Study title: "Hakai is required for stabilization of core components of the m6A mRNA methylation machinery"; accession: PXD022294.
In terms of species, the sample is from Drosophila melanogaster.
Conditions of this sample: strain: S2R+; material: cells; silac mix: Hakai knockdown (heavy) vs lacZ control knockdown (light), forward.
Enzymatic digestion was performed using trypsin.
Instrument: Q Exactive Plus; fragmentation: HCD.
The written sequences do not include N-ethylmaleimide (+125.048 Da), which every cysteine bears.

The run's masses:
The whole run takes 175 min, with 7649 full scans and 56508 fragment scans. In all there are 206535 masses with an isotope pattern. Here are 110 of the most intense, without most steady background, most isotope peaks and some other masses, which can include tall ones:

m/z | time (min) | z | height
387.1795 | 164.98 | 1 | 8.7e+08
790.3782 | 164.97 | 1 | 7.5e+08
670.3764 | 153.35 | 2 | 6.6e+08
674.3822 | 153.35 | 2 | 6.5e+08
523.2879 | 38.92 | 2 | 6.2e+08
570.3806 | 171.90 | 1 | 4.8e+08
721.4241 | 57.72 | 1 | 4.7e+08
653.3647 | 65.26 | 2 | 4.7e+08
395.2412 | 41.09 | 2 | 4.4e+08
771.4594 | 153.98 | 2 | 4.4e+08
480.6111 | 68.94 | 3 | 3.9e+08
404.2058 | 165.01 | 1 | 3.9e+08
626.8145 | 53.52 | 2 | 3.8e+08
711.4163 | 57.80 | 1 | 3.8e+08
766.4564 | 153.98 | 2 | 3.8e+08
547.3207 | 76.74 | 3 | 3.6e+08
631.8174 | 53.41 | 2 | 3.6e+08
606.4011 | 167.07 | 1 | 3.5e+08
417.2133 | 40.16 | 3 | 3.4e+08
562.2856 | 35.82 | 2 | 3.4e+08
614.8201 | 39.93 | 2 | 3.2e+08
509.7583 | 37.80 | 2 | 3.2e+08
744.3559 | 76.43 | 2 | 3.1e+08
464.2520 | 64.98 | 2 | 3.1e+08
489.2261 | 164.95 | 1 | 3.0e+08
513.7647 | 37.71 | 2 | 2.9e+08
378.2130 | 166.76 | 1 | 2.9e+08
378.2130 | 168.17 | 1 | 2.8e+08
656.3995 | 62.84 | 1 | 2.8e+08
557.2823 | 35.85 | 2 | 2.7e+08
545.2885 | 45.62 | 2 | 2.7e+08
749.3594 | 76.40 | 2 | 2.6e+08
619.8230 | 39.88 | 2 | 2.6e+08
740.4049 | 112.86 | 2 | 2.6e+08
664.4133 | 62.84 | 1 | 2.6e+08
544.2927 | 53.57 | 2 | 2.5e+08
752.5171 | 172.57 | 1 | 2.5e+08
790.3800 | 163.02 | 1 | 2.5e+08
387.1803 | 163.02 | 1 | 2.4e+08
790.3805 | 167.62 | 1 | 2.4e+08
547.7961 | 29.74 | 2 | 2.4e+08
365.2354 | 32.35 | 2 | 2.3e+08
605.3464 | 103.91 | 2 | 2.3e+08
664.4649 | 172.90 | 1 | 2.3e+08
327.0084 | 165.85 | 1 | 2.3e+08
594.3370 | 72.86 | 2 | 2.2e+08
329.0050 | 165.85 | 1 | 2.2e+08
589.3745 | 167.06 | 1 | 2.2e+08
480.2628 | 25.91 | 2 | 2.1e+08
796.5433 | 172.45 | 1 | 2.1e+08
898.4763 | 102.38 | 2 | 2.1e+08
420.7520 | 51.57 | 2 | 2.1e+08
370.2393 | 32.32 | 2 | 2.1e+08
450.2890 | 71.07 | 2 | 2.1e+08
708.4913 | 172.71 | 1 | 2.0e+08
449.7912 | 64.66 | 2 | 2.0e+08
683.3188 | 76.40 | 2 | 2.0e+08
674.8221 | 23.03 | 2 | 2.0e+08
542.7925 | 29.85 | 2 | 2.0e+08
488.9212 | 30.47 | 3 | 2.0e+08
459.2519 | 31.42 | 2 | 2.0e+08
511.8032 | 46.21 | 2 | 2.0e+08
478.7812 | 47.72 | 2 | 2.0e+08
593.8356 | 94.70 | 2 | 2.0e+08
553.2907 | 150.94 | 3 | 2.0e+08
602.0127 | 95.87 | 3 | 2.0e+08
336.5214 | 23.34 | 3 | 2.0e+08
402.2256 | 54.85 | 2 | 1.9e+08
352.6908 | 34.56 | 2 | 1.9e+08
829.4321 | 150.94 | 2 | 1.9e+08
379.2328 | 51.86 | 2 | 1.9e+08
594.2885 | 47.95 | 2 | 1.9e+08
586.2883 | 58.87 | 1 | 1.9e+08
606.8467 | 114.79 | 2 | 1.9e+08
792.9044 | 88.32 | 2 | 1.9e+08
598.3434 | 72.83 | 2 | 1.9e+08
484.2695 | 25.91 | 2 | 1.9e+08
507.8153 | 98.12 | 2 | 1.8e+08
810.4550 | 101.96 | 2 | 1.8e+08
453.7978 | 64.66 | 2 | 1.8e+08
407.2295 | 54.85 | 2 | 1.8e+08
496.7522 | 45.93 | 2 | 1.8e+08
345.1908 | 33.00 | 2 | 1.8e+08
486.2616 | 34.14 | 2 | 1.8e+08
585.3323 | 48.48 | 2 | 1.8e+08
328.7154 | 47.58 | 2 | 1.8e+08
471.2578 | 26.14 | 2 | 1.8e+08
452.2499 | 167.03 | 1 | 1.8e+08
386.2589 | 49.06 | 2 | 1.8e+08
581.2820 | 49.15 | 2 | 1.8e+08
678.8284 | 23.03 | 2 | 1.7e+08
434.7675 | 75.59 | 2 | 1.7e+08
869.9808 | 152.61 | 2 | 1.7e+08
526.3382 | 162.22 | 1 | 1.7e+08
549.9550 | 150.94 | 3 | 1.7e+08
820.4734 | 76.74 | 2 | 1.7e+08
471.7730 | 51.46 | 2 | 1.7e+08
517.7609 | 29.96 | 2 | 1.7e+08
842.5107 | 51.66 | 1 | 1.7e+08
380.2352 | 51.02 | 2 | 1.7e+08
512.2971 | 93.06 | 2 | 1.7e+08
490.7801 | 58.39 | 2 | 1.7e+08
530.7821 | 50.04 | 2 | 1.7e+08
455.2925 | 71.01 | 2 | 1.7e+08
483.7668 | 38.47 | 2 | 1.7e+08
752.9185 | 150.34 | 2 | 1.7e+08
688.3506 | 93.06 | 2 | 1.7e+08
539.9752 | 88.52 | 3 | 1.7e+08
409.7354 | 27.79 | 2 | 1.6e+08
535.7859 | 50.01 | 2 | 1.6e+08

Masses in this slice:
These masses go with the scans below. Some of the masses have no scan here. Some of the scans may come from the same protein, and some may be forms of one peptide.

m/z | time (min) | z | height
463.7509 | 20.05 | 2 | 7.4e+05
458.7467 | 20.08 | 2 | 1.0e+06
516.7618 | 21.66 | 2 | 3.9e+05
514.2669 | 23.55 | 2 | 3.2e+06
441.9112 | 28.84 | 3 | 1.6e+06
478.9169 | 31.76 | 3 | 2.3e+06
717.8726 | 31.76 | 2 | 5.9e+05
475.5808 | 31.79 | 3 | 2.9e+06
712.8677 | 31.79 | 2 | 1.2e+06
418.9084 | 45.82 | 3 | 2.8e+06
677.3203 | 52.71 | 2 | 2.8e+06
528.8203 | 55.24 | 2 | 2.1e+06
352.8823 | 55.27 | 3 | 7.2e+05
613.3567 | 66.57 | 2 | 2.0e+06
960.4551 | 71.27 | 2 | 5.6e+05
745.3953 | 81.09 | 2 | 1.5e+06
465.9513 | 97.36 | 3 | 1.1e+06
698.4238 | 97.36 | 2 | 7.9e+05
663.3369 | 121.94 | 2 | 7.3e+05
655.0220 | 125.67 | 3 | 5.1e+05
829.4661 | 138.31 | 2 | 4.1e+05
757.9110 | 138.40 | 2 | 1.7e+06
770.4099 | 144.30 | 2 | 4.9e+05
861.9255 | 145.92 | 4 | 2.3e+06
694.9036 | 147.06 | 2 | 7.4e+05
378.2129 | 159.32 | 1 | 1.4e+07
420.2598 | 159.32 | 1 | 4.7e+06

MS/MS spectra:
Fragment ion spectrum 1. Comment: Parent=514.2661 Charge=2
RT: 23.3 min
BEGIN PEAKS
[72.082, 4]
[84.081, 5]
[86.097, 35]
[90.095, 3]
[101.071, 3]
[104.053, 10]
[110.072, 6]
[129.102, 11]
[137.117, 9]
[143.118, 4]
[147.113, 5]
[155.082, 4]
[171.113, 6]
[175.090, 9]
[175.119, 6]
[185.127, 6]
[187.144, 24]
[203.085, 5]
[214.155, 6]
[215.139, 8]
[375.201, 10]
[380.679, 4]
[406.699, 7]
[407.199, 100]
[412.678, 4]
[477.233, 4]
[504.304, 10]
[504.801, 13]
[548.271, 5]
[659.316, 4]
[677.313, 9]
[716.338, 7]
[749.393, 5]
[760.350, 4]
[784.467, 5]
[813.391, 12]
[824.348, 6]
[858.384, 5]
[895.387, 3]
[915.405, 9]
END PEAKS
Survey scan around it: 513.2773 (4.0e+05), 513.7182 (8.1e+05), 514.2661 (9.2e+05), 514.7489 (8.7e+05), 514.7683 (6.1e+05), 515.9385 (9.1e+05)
Candidates, best first:
- TLPGGAM[Oxidation]AQR[Label:13C(6)15N(4)] 60%
Source protein: Coiled-coil domain-containing protein 22 homolog (CG9951, Q9VVB4), if the peptide is right
Ion assignments:
407.20 → y8(2+)
86.10 → imm(L/I)
187.14 → a2
813.39 → y8
104.05 → imm(M)
375.20 → y8-CH4SO(2+)
215.14 → b2
716.34 → y7
185.13 → y1
749.39 → y8-CH4SO
155.08 → internal PG
659.32 → y6
101.07 → imm(Q)

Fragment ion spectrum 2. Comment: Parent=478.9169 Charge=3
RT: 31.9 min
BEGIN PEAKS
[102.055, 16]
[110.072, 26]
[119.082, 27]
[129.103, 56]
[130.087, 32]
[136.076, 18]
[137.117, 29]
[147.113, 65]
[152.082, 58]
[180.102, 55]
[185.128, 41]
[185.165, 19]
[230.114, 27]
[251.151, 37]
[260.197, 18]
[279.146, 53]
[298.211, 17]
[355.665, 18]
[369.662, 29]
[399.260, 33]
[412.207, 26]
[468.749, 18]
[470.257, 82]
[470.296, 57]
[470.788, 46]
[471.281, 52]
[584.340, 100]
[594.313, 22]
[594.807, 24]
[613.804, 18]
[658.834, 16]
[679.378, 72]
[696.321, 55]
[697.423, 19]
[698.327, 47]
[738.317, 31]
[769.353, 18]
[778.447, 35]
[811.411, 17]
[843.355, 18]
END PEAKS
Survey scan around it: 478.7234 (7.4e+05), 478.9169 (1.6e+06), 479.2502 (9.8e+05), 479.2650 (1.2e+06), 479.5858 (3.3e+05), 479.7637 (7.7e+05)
Candidates, best first:
- TQQHNELNATLR[Label:13C(6)15N(4)] 99%
Source protein: Coiled-coil domain-containing protein 22 homolog (CG9951, Q9VVB4)
Ion assignments:
584.34 → y5
470.30 → y4
185.13 → y1
399.26 → y3
738.32 → b6
369.66 → b6(2+)
230.11 → b2
110.07 → imm(H)
594.81 → y10-NH3(2+)
594.31 → y10-H2O(2+)
697.42 → y6
298.21 → y2
658.83 → y11-NH3(2+)
102.06 → imm(E)

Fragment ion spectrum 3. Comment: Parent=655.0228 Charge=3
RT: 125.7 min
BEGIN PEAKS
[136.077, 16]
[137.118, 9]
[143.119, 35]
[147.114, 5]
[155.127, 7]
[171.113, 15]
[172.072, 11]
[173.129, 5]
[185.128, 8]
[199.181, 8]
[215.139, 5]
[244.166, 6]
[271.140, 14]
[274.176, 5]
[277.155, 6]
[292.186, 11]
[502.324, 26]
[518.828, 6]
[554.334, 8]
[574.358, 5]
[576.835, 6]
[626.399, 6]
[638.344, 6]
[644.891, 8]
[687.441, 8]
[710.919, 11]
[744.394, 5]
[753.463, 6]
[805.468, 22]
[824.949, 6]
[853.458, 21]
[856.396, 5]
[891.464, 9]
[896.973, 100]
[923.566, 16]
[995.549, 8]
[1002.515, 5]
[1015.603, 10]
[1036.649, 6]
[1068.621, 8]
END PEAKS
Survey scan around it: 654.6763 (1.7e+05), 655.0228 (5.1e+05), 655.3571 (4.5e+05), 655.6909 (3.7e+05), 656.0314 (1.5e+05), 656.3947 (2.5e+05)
Candidates, best first:
- AVSGCLAEIRPDLQLPR 90%
Source protein: Coiled-coil domain-containing protein 22 homolog (CG9951, Q9VVB4)
Ion assignments:
896.97 → y15(2+)
143.12 → a2
853.46 → y14(2+)
171.11 → b2
710.92 → y12(2+)
185.13 → internal LA
554.33 → y9(2+)
626.40 → y5
824.95 → y13(2+)
856.40 → b8

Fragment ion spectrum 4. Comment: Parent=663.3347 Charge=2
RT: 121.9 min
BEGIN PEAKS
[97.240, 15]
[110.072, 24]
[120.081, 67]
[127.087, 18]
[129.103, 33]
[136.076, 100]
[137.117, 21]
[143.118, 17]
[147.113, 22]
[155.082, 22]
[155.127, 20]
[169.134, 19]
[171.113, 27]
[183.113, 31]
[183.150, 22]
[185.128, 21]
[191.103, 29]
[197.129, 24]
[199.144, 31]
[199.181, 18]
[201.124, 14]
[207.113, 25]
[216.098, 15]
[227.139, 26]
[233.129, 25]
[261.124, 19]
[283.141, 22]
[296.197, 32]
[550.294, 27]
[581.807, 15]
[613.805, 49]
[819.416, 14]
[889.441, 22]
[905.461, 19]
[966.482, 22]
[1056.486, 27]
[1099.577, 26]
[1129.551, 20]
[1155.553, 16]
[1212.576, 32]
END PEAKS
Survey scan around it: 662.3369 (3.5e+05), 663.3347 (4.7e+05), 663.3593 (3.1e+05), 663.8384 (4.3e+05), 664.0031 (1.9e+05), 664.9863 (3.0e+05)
Candidates, best first:
- VPYFLQM[Oxidation]FEK[Label:13C(6)15N(2)] 90%
Source protein: SD06626p (Chro, Q8T9D1)
Ion assignments:
136.08 → imm(Y)
120.08 → imm(F)
613.81 → y9(2+)
197.13 → b2
966.48 → y7
137.12 → y1-H2O
1129.55 → y8
155.13 → y1
169.13 → a2
581.81 → y9-CH4SO(2+)
819.42 → y6

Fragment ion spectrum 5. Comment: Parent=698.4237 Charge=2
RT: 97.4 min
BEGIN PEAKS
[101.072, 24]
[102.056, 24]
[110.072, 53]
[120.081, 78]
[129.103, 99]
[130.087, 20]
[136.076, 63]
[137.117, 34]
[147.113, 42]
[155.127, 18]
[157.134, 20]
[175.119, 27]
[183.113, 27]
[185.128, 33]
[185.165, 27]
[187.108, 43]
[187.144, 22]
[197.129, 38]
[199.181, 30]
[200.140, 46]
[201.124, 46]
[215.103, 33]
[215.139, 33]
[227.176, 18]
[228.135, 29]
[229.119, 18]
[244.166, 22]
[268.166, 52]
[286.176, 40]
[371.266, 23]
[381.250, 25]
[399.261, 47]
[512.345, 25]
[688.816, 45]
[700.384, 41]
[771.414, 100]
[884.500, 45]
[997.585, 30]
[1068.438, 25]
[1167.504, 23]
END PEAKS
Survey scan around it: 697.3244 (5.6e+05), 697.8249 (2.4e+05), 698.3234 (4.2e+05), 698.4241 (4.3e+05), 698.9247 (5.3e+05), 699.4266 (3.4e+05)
Candidates, best first:
- LTALLLPYNHIK 99%
Source protein: Flyers-cup, isoform F (f-cup, A0A0B4KG03)
Ion assignments:
771.41 → y6
129.10 → y1-H2O
136.08 → imm(Y)
110.07 → imm(H)
268.17 → b3-H2O
399.26 → b4
884.50 → y7
147.11 → y1
286.18 → b3
197.13 → b2-H2O
185.13 → internal AL
215.14 → b2
997.59 → y8
199.18 → internal LL-CO
381.25 → b4-H2O
512.35 → b5
371.27 → a4
187.14 → a2
157.13 → internal AL-CO
130.09 → y1-NH3
227.18 → internal LL

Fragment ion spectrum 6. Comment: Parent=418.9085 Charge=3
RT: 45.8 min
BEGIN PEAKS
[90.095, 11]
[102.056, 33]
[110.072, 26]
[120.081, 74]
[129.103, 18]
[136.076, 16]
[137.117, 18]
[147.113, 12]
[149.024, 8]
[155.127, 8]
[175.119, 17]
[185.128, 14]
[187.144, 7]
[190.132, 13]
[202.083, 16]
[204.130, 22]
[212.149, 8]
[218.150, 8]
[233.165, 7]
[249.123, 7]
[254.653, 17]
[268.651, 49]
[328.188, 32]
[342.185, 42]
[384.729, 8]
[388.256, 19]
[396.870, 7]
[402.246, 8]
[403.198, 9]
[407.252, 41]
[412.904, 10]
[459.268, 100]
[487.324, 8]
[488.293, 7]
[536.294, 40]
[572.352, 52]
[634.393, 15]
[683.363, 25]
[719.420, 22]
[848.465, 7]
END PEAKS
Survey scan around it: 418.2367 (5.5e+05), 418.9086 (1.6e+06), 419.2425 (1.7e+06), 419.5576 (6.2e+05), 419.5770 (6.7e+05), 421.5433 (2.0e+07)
Candidates, best first:
- RIHEFIGNIR 99%
Source protein: Coiled-coil domain-containing protein 22 homolog (CG9951, Q9VVB4)
Ion assignments:
459.27 → y4
120.08 → imm(F)
572.35 → y5
268.65 → b4(2+)
342.19 → b5(2+)
407.25 → b3
536.29 → b4
102.06 → imm(E)
110.07 → imm(H)
683.36 → b5
719.42 → y6
204.13 → b3(2+)
175.12 → y1
412.90 → p-H2O(3+)
402.25 → y3
848.47 → y7

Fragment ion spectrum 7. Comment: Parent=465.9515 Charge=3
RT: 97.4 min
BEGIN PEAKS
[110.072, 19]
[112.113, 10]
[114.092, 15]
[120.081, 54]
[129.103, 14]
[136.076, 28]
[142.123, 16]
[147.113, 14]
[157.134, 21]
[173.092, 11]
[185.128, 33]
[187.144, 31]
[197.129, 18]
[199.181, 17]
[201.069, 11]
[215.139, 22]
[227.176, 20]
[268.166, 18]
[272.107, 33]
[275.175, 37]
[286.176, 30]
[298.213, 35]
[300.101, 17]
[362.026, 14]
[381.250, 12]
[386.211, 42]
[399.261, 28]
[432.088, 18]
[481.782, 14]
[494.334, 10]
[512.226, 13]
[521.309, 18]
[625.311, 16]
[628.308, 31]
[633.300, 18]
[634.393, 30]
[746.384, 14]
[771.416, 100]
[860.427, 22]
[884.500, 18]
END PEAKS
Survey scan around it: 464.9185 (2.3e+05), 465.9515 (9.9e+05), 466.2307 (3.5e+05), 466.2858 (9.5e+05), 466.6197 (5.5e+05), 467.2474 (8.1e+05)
Same neutral mass as scan 5, at another charge and at about the same time. Shared peaks include scan 5's b2, b3, b4, y1, y6 and y7.
Candidates, best first:
- LTALLLPYNHIK 99%
Source protein: Flyers-cup, isoform F (f-cup, A0A0B4KG03)
Ion assignments:
771.42 → y6
386.21 → y6(2+)
298.21 → internal ALL
185.13 → internal AL
187.14 → a2
286.18 → b3
136.08 → imm(Y)
399.26 → b4
215.14 → b2
157.13 → internal AL-CO
227.18 → internal LL
110.07 → imm(H)
268.17 → b3-H2O
197.13 → b2-H2O
884.50 → y7
199.18 → internal LL-CO
625.31 → internal PYNHI
147.11 → y1
129.10 → y1-H2O
512.23 → internal PYNH
381.25 → b4-H2O
173.09 → internal TA
494.33 → b5-H2O

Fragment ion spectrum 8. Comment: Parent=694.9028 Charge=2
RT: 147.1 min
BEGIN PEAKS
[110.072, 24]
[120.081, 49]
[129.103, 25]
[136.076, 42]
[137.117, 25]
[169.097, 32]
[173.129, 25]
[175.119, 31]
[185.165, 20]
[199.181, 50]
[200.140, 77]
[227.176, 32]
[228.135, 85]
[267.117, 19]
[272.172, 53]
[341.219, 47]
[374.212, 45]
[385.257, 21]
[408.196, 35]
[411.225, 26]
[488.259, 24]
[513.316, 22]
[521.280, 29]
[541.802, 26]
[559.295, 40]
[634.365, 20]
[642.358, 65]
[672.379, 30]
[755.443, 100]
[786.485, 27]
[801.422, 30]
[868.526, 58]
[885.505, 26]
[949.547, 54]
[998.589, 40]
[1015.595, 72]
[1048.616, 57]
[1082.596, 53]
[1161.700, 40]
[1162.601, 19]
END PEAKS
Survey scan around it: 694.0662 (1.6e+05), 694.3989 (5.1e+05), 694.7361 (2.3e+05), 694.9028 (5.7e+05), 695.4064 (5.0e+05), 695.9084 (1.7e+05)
Candidates, best first:
- LLM[Oxidation]FLIEQLPR 99%
Source protein: Coiled-coil domain-containing protein 22 homolog (CG9951, Q9VVB4)
Ion assignments:
755.44 → y6
1015.60 → y8
642.36 → y5
868.53 → y7
272.17 → y2
199.18 → a2
120.08 → imm(F)
374.21 → b3
408.20 → internal LM[Oxidation]F
227.18 → b2
175.12 → y1
521.28 → b4
513.32 → y4
385.26 → y3
634.37 → b5

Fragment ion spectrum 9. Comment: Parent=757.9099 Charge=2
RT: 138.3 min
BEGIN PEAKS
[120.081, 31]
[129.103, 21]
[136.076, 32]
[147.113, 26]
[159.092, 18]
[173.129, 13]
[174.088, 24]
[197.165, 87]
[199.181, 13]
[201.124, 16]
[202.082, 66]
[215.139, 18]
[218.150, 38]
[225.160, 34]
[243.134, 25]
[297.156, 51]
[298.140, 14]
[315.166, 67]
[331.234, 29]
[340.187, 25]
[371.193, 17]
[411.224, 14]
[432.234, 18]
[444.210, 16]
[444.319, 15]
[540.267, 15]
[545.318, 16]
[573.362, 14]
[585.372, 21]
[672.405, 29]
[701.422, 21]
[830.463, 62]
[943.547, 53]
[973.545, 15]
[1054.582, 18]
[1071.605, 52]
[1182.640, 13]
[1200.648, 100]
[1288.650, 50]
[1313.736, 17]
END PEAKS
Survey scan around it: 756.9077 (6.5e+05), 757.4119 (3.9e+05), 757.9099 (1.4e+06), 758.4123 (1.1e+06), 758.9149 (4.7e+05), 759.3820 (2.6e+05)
Candidates, best first:
- NSIEQLEQELLAK 99%
Source protein: Coiled-coil domain-containing protein 22 homolog (CG9951, Q9VVB4)
Ion assignments:
1200.65 → y10
315.17 → b3
202.08 → b2
830.46 → y7
943.55 → y8
1071.61 → y9
297.16 → b3-H2O
218.15 → y2
331.23 → y3
147.11 → y1
243.13 → internal IE
174.09 → a2
129.10 → y1-H2O
701.42 → y6
1054.58 → y9-NH3
215.14 → internal IE-CO
1313.74 → y11
371.19 → internal IEQ
444.21 → b4
201.12 → y2-NH3
444.32 → y4
298.14 → b3-NH3
573.36 → y5
1182.64 → y10-H2O

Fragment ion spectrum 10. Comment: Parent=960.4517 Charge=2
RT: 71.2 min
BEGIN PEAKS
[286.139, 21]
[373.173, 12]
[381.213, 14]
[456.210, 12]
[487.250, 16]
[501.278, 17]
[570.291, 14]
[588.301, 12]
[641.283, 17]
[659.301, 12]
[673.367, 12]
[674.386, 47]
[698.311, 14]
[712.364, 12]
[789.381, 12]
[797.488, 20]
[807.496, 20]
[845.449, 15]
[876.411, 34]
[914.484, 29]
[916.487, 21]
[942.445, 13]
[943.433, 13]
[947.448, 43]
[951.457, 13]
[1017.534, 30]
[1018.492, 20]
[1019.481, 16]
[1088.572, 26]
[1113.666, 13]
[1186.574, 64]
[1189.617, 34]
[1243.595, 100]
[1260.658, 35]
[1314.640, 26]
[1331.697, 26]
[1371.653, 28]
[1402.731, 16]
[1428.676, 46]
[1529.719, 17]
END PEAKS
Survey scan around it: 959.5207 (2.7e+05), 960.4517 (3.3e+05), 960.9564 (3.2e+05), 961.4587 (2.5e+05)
Candidates, best first:
- TTTSTGGAGPAAASSSSFSFK 99%
Source protein: Lethal (3) 04053 (l(3)04053, Q9VNR6)
Ion assignments:
1243.60 → y13
1186.57 → y12
1428.68 → y16
947.45 → y9
876.41 → y8
1371.65 → y15
1314.64 → y14
286.14 → b3-H2O
1018.49 → y10
1529.72 → y17
381.21 → y3
951.46 → p-H2O(2+)
659.30 → b8-H2O
789.38 → y7
373.17 → b4-H2O

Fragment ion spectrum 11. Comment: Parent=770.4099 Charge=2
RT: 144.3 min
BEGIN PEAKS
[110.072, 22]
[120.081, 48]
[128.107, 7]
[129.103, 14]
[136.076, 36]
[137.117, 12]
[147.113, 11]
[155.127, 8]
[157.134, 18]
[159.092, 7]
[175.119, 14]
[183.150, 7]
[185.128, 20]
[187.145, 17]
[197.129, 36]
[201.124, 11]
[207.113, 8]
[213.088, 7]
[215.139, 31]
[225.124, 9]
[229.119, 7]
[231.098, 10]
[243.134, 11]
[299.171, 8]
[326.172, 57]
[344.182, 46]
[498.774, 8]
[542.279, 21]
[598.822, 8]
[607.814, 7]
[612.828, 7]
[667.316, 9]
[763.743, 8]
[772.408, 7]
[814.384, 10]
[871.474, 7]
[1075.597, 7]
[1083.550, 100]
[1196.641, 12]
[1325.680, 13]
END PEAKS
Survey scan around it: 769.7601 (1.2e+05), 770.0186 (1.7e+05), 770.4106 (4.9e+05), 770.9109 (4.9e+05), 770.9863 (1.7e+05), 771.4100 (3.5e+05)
Candidates, best first:
- ITELPDELCLLR 90%
Source protein: Flyers-cup, isoform F (f-cup, A0A0B4KG03)
Ion assignments:
1083.55 → y8
326.17 → b3-H2O
344.18 → b3
197.13 → b2-H2O
215.14 → b2
542.28 → y8(2+)
187.15 → a2
175.12 → y1
1325.68 → y10
1196.64 → y9
243.13 → internal EL
231.10 → internal TE
225.12 → internal EL-H2O
598.82 → y9(2+)
871.47 → y6
213.09 → internal PD

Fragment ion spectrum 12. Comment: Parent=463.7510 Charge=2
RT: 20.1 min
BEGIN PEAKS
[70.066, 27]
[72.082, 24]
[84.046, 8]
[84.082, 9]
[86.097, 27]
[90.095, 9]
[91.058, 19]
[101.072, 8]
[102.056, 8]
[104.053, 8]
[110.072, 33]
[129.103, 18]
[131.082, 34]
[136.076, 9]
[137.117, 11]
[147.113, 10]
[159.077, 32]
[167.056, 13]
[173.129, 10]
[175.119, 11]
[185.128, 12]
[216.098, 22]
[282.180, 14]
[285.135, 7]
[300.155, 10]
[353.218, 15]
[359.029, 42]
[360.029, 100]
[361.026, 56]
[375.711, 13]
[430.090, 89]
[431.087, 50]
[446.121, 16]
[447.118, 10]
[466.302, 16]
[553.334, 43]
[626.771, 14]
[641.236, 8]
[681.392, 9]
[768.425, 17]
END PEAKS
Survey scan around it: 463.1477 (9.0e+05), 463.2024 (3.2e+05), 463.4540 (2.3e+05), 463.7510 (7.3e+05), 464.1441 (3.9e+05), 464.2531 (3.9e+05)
Candidates, best first:
- SASQSLAPR[Label:13C(6)15N(4)] 99%
Source protein: Coiled-coil domain-containing protein 22 homolog (CG9951, Q9VVB4)
Ion assignments:
553.33 → y5
131.08 → a2
159.08 → b2
70.07 → imm(P)
86.10 → imm(L/I)
768.43 → y7
466.30 → y4
353.22 → y3
282.18 → y2
375.71 → y7-H2O(2+)
185.13 → y1
681.39 → y6
84.05 → imm(Q-NH3)
101.07 → imm(Q)

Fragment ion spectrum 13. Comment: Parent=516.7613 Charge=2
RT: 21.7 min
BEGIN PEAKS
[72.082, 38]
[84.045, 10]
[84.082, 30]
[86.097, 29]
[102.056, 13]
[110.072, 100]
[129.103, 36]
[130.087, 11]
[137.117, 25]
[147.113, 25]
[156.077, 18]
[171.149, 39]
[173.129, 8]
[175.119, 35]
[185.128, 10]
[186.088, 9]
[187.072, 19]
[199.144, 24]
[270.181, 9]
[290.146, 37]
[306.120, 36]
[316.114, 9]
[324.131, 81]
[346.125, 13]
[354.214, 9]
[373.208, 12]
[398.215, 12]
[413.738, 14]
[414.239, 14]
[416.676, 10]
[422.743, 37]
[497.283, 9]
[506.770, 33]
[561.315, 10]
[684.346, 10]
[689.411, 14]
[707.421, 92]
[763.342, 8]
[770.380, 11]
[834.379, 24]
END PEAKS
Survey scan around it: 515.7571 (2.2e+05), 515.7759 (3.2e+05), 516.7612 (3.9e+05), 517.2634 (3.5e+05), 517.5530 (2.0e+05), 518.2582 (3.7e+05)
Candidates, best first:
- VVAASPM[Oxidation]DAR 90%
Source protein: Wolframin (wfs1, Q8IMZ9)
Ion assignments:
171.15 → a2
72.08 → imm(V)
175.12 → y1
199.14 → b2
834.38 → y8
770.38 → y8-CH4SO
270.18 → b3
763.34 → y7

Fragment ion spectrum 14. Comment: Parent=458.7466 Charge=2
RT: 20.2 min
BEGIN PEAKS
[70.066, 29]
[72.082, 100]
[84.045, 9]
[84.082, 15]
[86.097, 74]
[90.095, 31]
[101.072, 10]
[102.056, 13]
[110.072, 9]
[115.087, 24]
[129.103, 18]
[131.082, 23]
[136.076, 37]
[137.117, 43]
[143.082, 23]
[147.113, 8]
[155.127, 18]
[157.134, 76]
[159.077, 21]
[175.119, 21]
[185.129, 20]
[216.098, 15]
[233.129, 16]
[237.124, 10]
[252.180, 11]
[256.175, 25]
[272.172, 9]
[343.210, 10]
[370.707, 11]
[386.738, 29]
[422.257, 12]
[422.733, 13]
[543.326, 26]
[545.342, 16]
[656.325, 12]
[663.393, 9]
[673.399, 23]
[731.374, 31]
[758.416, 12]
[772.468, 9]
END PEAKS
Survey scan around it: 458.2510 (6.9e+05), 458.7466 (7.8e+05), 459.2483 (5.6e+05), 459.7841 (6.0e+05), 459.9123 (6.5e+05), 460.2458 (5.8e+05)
Compared with scan 12, this peptide measures about 10.01 Da lighter. Recurring here: scan 12's b2. Moved by the same mass: scan 12's y1 to 175.12, y2 to 272.17, y3 to 343.21, y5 to 543.33, y7 to 758.42.
Candidates, best first:
- SASQSLAPR 99%
Source protein: Coiled-coil domain-containing protein 22 homolog (CG9951, Q9VVB4)
Ion assignments:
86.10 → imm(L/I)
70.07 → imm(P)
543.33 → y5
131.08 → a2
175.12 → y1
159.08 → b2
758.42 → y7
370.71 → y7-H2O(2+)
101.07 → imm(Q)
343.21 → y3
272.17 → y2
84.05 → imm(Q-NH3)

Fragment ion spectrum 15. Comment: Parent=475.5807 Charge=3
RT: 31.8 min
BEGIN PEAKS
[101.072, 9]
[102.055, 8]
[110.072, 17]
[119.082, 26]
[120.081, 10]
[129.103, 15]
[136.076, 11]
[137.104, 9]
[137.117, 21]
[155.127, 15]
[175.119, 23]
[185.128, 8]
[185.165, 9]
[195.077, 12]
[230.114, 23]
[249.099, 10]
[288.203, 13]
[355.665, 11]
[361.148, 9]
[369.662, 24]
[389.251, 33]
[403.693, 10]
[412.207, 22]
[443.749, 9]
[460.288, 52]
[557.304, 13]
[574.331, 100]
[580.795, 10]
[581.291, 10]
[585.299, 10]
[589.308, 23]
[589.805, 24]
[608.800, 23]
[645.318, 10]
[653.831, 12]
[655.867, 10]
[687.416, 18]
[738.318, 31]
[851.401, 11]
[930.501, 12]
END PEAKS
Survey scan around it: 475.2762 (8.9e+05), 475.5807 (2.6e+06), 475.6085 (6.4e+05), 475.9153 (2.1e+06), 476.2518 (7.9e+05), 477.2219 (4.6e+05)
Against scan 2, the neutral mass is about 10.01 Da lighter. Shared peaks include that scan's b2, b6 and b6(2+). Moved by the same mass: scan 2's y1 to 175.12, y2 to 288.20, y3 to 389.25, y4 to 460.29, y5 to 574.33.
Candidates, best first:
- TQQHNELNATLR 99%
Source protein: Coiled-coil domain-containing protein 22 homolog (CG9951, Q9VVB4)
Ion assignments:
574.33 → y5
460.29 → y4
389.25 → y3
738.32 → b6
589.81 → y10-NH3(2+)
369.66 → b6(2+)
589.31 → y10-H2O(2+)
175.12 → y1
230.11 → b2
687.42 → y6
110.07 → imm(H)
288.20 → y2
557.30 → y5-NH3
653.83 → y11-NH3(2+)
930.50 → y8
851.40 → b7
361.15 → b6-NH3(2+)
101.07 → imm(Q)
102.06 → imm(E)

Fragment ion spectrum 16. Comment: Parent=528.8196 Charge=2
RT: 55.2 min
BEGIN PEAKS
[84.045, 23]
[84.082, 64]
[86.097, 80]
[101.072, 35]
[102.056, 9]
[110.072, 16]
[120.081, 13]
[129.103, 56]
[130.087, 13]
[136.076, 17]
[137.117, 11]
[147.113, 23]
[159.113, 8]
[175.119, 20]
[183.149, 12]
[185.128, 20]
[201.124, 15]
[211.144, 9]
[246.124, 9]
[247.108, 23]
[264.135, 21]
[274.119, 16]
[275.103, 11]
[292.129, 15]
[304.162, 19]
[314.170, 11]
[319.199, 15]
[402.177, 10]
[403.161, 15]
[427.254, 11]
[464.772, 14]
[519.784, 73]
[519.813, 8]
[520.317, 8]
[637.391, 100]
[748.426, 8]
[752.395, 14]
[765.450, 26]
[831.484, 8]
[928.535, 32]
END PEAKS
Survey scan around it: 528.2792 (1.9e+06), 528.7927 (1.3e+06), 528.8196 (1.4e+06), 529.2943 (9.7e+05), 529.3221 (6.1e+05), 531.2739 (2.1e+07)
Candidates, best first:
- KPLLESLEK 90%
Source protein: Coiled-coil domain-containing protein 22 homolog (CG9951, Q9VVB4)
Ion assignments:
86.10 → imm(L/I)
84.08 → imm(K-NH3)
129.10 → y1-H2O
928.54 → y8
84.05 → imm(E-H2O)
147.11 → y1
464.77 → y8(2+)
130.09 → y1-NH3
102.06 → imm(E)
520.32 → p-H2O(2+)+i
519.81 → p-H2O(2+)
831.48 → y7

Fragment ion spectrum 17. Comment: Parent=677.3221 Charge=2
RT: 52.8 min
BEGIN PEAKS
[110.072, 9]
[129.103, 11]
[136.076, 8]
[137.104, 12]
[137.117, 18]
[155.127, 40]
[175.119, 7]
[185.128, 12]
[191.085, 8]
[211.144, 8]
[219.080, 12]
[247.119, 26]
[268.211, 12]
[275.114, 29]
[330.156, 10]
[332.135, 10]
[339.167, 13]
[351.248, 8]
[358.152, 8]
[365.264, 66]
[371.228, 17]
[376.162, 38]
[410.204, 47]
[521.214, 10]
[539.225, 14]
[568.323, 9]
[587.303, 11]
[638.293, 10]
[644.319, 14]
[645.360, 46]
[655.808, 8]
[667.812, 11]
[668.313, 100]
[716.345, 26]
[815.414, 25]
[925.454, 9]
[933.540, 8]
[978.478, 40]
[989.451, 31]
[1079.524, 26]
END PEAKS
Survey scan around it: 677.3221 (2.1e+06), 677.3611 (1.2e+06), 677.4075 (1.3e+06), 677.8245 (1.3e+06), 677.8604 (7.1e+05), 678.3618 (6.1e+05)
Candidates, best first: none found

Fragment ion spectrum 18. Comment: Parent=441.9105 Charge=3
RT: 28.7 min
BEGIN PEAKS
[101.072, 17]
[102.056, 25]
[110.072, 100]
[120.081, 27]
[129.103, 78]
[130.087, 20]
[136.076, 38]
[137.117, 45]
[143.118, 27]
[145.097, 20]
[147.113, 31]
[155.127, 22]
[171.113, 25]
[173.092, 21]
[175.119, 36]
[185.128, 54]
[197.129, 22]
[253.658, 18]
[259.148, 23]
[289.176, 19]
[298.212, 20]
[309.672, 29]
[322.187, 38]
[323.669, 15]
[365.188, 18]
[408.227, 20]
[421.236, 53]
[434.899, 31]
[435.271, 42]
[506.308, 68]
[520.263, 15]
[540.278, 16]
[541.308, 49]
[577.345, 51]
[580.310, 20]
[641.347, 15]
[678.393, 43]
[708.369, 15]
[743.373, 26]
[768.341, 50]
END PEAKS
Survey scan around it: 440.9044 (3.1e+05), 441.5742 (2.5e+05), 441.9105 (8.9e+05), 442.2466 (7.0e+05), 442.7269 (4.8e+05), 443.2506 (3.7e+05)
Candidates, best first:
- TPGHGPVTAALHR[Label:13C(6)15N(4)] 99%
Source protein: SD06626p (Chro, Q8T9D1)
Ion assignments:
110.07 → imm(H)
506.31 → y4
185.13 → y1
577.35 → y5
678.39 → y6
435.27 → y3
322.19 → y2
171.11 → a2
408.23 → y12(3+)
289.18 → y5(2+)
253.66 → y4(2+)
365.19 → b8-H2O(2+)
323.67 → b7(2+)

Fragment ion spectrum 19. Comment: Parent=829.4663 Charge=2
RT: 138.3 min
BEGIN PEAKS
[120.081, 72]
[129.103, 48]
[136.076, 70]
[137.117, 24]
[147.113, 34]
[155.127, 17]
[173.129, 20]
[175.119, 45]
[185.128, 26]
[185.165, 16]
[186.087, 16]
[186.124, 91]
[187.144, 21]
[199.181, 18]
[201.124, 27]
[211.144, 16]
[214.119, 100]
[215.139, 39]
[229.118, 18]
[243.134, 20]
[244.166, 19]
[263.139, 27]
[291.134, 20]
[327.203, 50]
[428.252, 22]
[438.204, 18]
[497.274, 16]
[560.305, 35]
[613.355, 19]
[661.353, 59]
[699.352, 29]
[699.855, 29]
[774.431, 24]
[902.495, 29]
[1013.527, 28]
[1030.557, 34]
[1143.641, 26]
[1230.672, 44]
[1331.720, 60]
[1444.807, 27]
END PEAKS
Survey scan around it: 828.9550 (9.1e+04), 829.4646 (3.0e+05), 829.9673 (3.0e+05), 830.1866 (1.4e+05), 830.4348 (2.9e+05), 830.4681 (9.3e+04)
Candidates, best first:
- NVLTSLQQITGDIQK 90%
Source protein: Coiled-coil domain-containing protein 22 homolog (CG9951, Q9VVB4)
Ion assignments:
214.12 → b2
186.12 → a2
1331.72 → y12
661.35 → y6
327.20 → b3
129.10 → y1-H2O
1230.67 → y11
215.14 → internal LT
560.31 → y5
147.11 → y1
1030.56 → y9
902.50 → y8
1013.53 → y9-NH3
201.12 → internal SL
1444.81 → y13
1143.64 → y10
774.43 → y7
428.25 → b4
187.14 → internal LT-CO
173.13 → internal SL-CO
229.12 → internal DI
497.27 → b5-H2O

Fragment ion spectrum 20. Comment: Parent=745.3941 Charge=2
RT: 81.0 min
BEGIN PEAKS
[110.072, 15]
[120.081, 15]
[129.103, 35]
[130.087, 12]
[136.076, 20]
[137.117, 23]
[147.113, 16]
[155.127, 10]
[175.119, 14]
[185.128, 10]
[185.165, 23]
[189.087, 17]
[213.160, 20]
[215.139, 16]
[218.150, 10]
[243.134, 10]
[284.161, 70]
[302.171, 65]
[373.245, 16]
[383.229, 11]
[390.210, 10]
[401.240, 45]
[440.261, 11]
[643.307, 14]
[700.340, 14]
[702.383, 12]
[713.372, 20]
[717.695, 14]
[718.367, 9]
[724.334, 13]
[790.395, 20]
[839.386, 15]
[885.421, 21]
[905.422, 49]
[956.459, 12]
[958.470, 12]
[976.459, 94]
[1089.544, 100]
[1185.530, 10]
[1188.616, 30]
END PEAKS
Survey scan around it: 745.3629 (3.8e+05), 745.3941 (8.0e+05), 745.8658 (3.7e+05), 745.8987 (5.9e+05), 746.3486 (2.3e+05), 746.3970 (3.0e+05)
Candidates, best first:
- TSLVLADSEENLAK 99%
Source protein: Coiled-coil domain-containing protein 22 homolog (CG9951, Q9VVB4)
Ion assignments:
1089.54 → y10
976.46 → y9
284.16 → b3-H2O
302.17 → b3
905.42 → y8
401.24 → b4
129.10 → y1-H2O
1188.62 → y11
185.17 → internal LV-CO
790.40 → y7
213.16 → internal LV
189.09 → b2
373.25 → a4
147.11 → y1
130.09 → y1-NH3
383.23 → b4-H2O
185.13 → internal LA
218.15 → y2

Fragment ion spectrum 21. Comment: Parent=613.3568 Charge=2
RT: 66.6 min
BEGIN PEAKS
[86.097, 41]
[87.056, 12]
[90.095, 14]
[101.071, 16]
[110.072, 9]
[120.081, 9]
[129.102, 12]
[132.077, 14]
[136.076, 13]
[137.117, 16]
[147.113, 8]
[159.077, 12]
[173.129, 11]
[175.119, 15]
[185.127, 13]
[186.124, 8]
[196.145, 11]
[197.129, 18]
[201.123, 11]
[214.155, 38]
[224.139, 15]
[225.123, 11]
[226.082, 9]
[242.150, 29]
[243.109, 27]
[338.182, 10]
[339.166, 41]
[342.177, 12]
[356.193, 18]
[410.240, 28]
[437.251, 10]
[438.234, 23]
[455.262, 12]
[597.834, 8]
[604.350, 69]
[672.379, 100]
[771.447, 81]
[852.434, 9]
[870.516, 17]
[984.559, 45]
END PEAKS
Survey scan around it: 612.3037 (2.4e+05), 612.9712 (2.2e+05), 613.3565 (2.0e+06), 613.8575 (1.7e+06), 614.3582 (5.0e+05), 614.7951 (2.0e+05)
Candidates, best first:
- QLNVVGAQLQR 99%
Source protein: Coiled-coil domain-containing protein 22 homolog (CG9951, Q9VVB4)
Ion assignments:
672.38 → y6
771.45 → y7
604.35 → p-H2O(2+)
984.56 → y9
339.17 → b3-NH3
86.10 → imm(L/I)
214.16 → a2
242.15 → b2
438.23 → b4-NH3
356.19 → b3
870.52 → y8
101.07 → a1
224.14 → b2-H2O
175.12 → y1
87.06 → imm(N)
455.26 → b4
225.12 → b2-NH3
437.25 → b4-H2O
338.18 → b3-H2O

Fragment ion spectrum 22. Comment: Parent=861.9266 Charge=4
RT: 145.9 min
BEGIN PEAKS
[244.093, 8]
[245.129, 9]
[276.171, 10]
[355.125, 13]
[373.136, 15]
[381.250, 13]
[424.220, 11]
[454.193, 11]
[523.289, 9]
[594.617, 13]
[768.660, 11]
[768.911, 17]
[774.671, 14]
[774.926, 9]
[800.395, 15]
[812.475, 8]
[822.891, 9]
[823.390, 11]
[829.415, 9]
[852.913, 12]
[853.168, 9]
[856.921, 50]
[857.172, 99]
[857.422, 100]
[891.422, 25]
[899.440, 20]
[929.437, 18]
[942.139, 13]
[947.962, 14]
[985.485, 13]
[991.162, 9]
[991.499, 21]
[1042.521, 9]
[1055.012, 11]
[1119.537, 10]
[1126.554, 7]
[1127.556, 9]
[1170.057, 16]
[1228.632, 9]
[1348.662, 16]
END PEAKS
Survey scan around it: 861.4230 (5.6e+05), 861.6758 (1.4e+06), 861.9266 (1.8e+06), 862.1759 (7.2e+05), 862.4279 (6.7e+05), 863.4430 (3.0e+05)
Candidates, best first: unknown

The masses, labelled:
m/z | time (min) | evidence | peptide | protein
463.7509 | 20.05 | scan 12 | SASQSLAPR[Label:13C(6)15N(4)] | CG9951
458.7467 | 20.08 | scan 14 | SASQSLAPR | CG9951
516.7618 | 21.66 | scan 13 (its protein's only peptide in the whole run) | VVAASPM[Oxidation]DAR | wfs1 (rests on one peptide)
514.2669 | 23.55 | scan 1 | TLPGGAM[Oxidation]AQR[Label:13C(6)15N(4)] (uncertain) | CG9951, if the peptide is right
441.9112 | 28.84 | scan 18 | TPGHGPVTAALHR[Label:13C(6)15N(4)] | Chro
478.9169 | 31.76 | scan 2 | TQQHNELNATLR[Label:13C(6)15N(4)] | CG9951
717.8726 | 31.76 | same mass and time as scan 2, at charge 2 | TQQHNELNATLR[Label:13C(6)15N(4)] | CG9951
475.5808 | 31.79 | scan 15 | TQQHNELNATLR | CG9951
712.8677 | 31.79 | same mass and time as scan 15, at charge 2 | TQQHNELNATLR | CG9951
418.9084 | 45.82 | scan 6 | RIHEFIGNIR | CG9951
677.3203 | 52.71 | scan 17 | not assigned | -
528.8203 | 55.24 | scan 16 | KPLLESLEK | CG9951
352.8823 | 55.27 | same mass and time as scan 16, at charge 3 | KPLLESLEK | CG9951
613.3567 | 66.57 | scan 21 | QLNVVGAQLQR | CG9951
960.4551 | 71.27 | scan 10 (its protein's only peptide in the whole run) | TTTSTGGAGPAAASSSSFSFK | Lethal (3) 04053 (Q9VNR6) (rests on one peptide)
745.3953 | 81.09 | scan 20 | TSLVLADSEENLAK | CG9951
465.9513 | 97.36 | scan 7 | LTALLLPYNHIK | f-cup
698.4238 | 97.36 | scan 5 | LTALLLPYNHIK | f-cup
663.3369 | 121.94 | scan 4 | VPYFLQM[Oxidation]FEK[Label:13C(6)15N(2)] | Chro
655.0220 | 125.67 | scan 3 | AVSGCLAEIRPDLQLPR | CG9951
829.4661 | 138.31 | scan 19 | NVLTSLQQITGDIQK | CG9951
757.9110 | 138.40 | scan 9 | NSIEQLEQELLAK | CG9951
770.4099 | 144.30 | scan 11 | ITELPDELCLLR | f-cup
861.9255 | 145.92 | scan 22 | not assigned | -
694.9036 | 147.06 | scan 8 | LLM[Oxidation]FLIEQLPR | CG9951
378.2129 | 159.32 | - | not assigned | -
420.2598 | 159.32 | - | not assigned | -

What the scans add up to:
- Scans 2, 3, 6, 8, 9, 12, 14, 15, 16, 19, 20 and 21: 10 peptides of Coiled-coil domain-containing protein 22 homolog (CG9951, Q9VVB4). These scans cover residues 36-52, 98-108, 318-331, 355-363, 378-411, 417-426, 445-455 and 519-533 of its 555 residues. Scan 1 may belong here too.
- Scans 4 and 18: 2 peptides of SD06626p (Chro, Q8T9D1). These scans cover residues 263-272 and 555-567 of its 926 residues.
- Scans 5, 7 and 11: 2 peptides of Flyers-cup, isoform F (f-cup, A0A0B4KG03). These scans cover residues 273-284 and 375-386 of its 802 residues.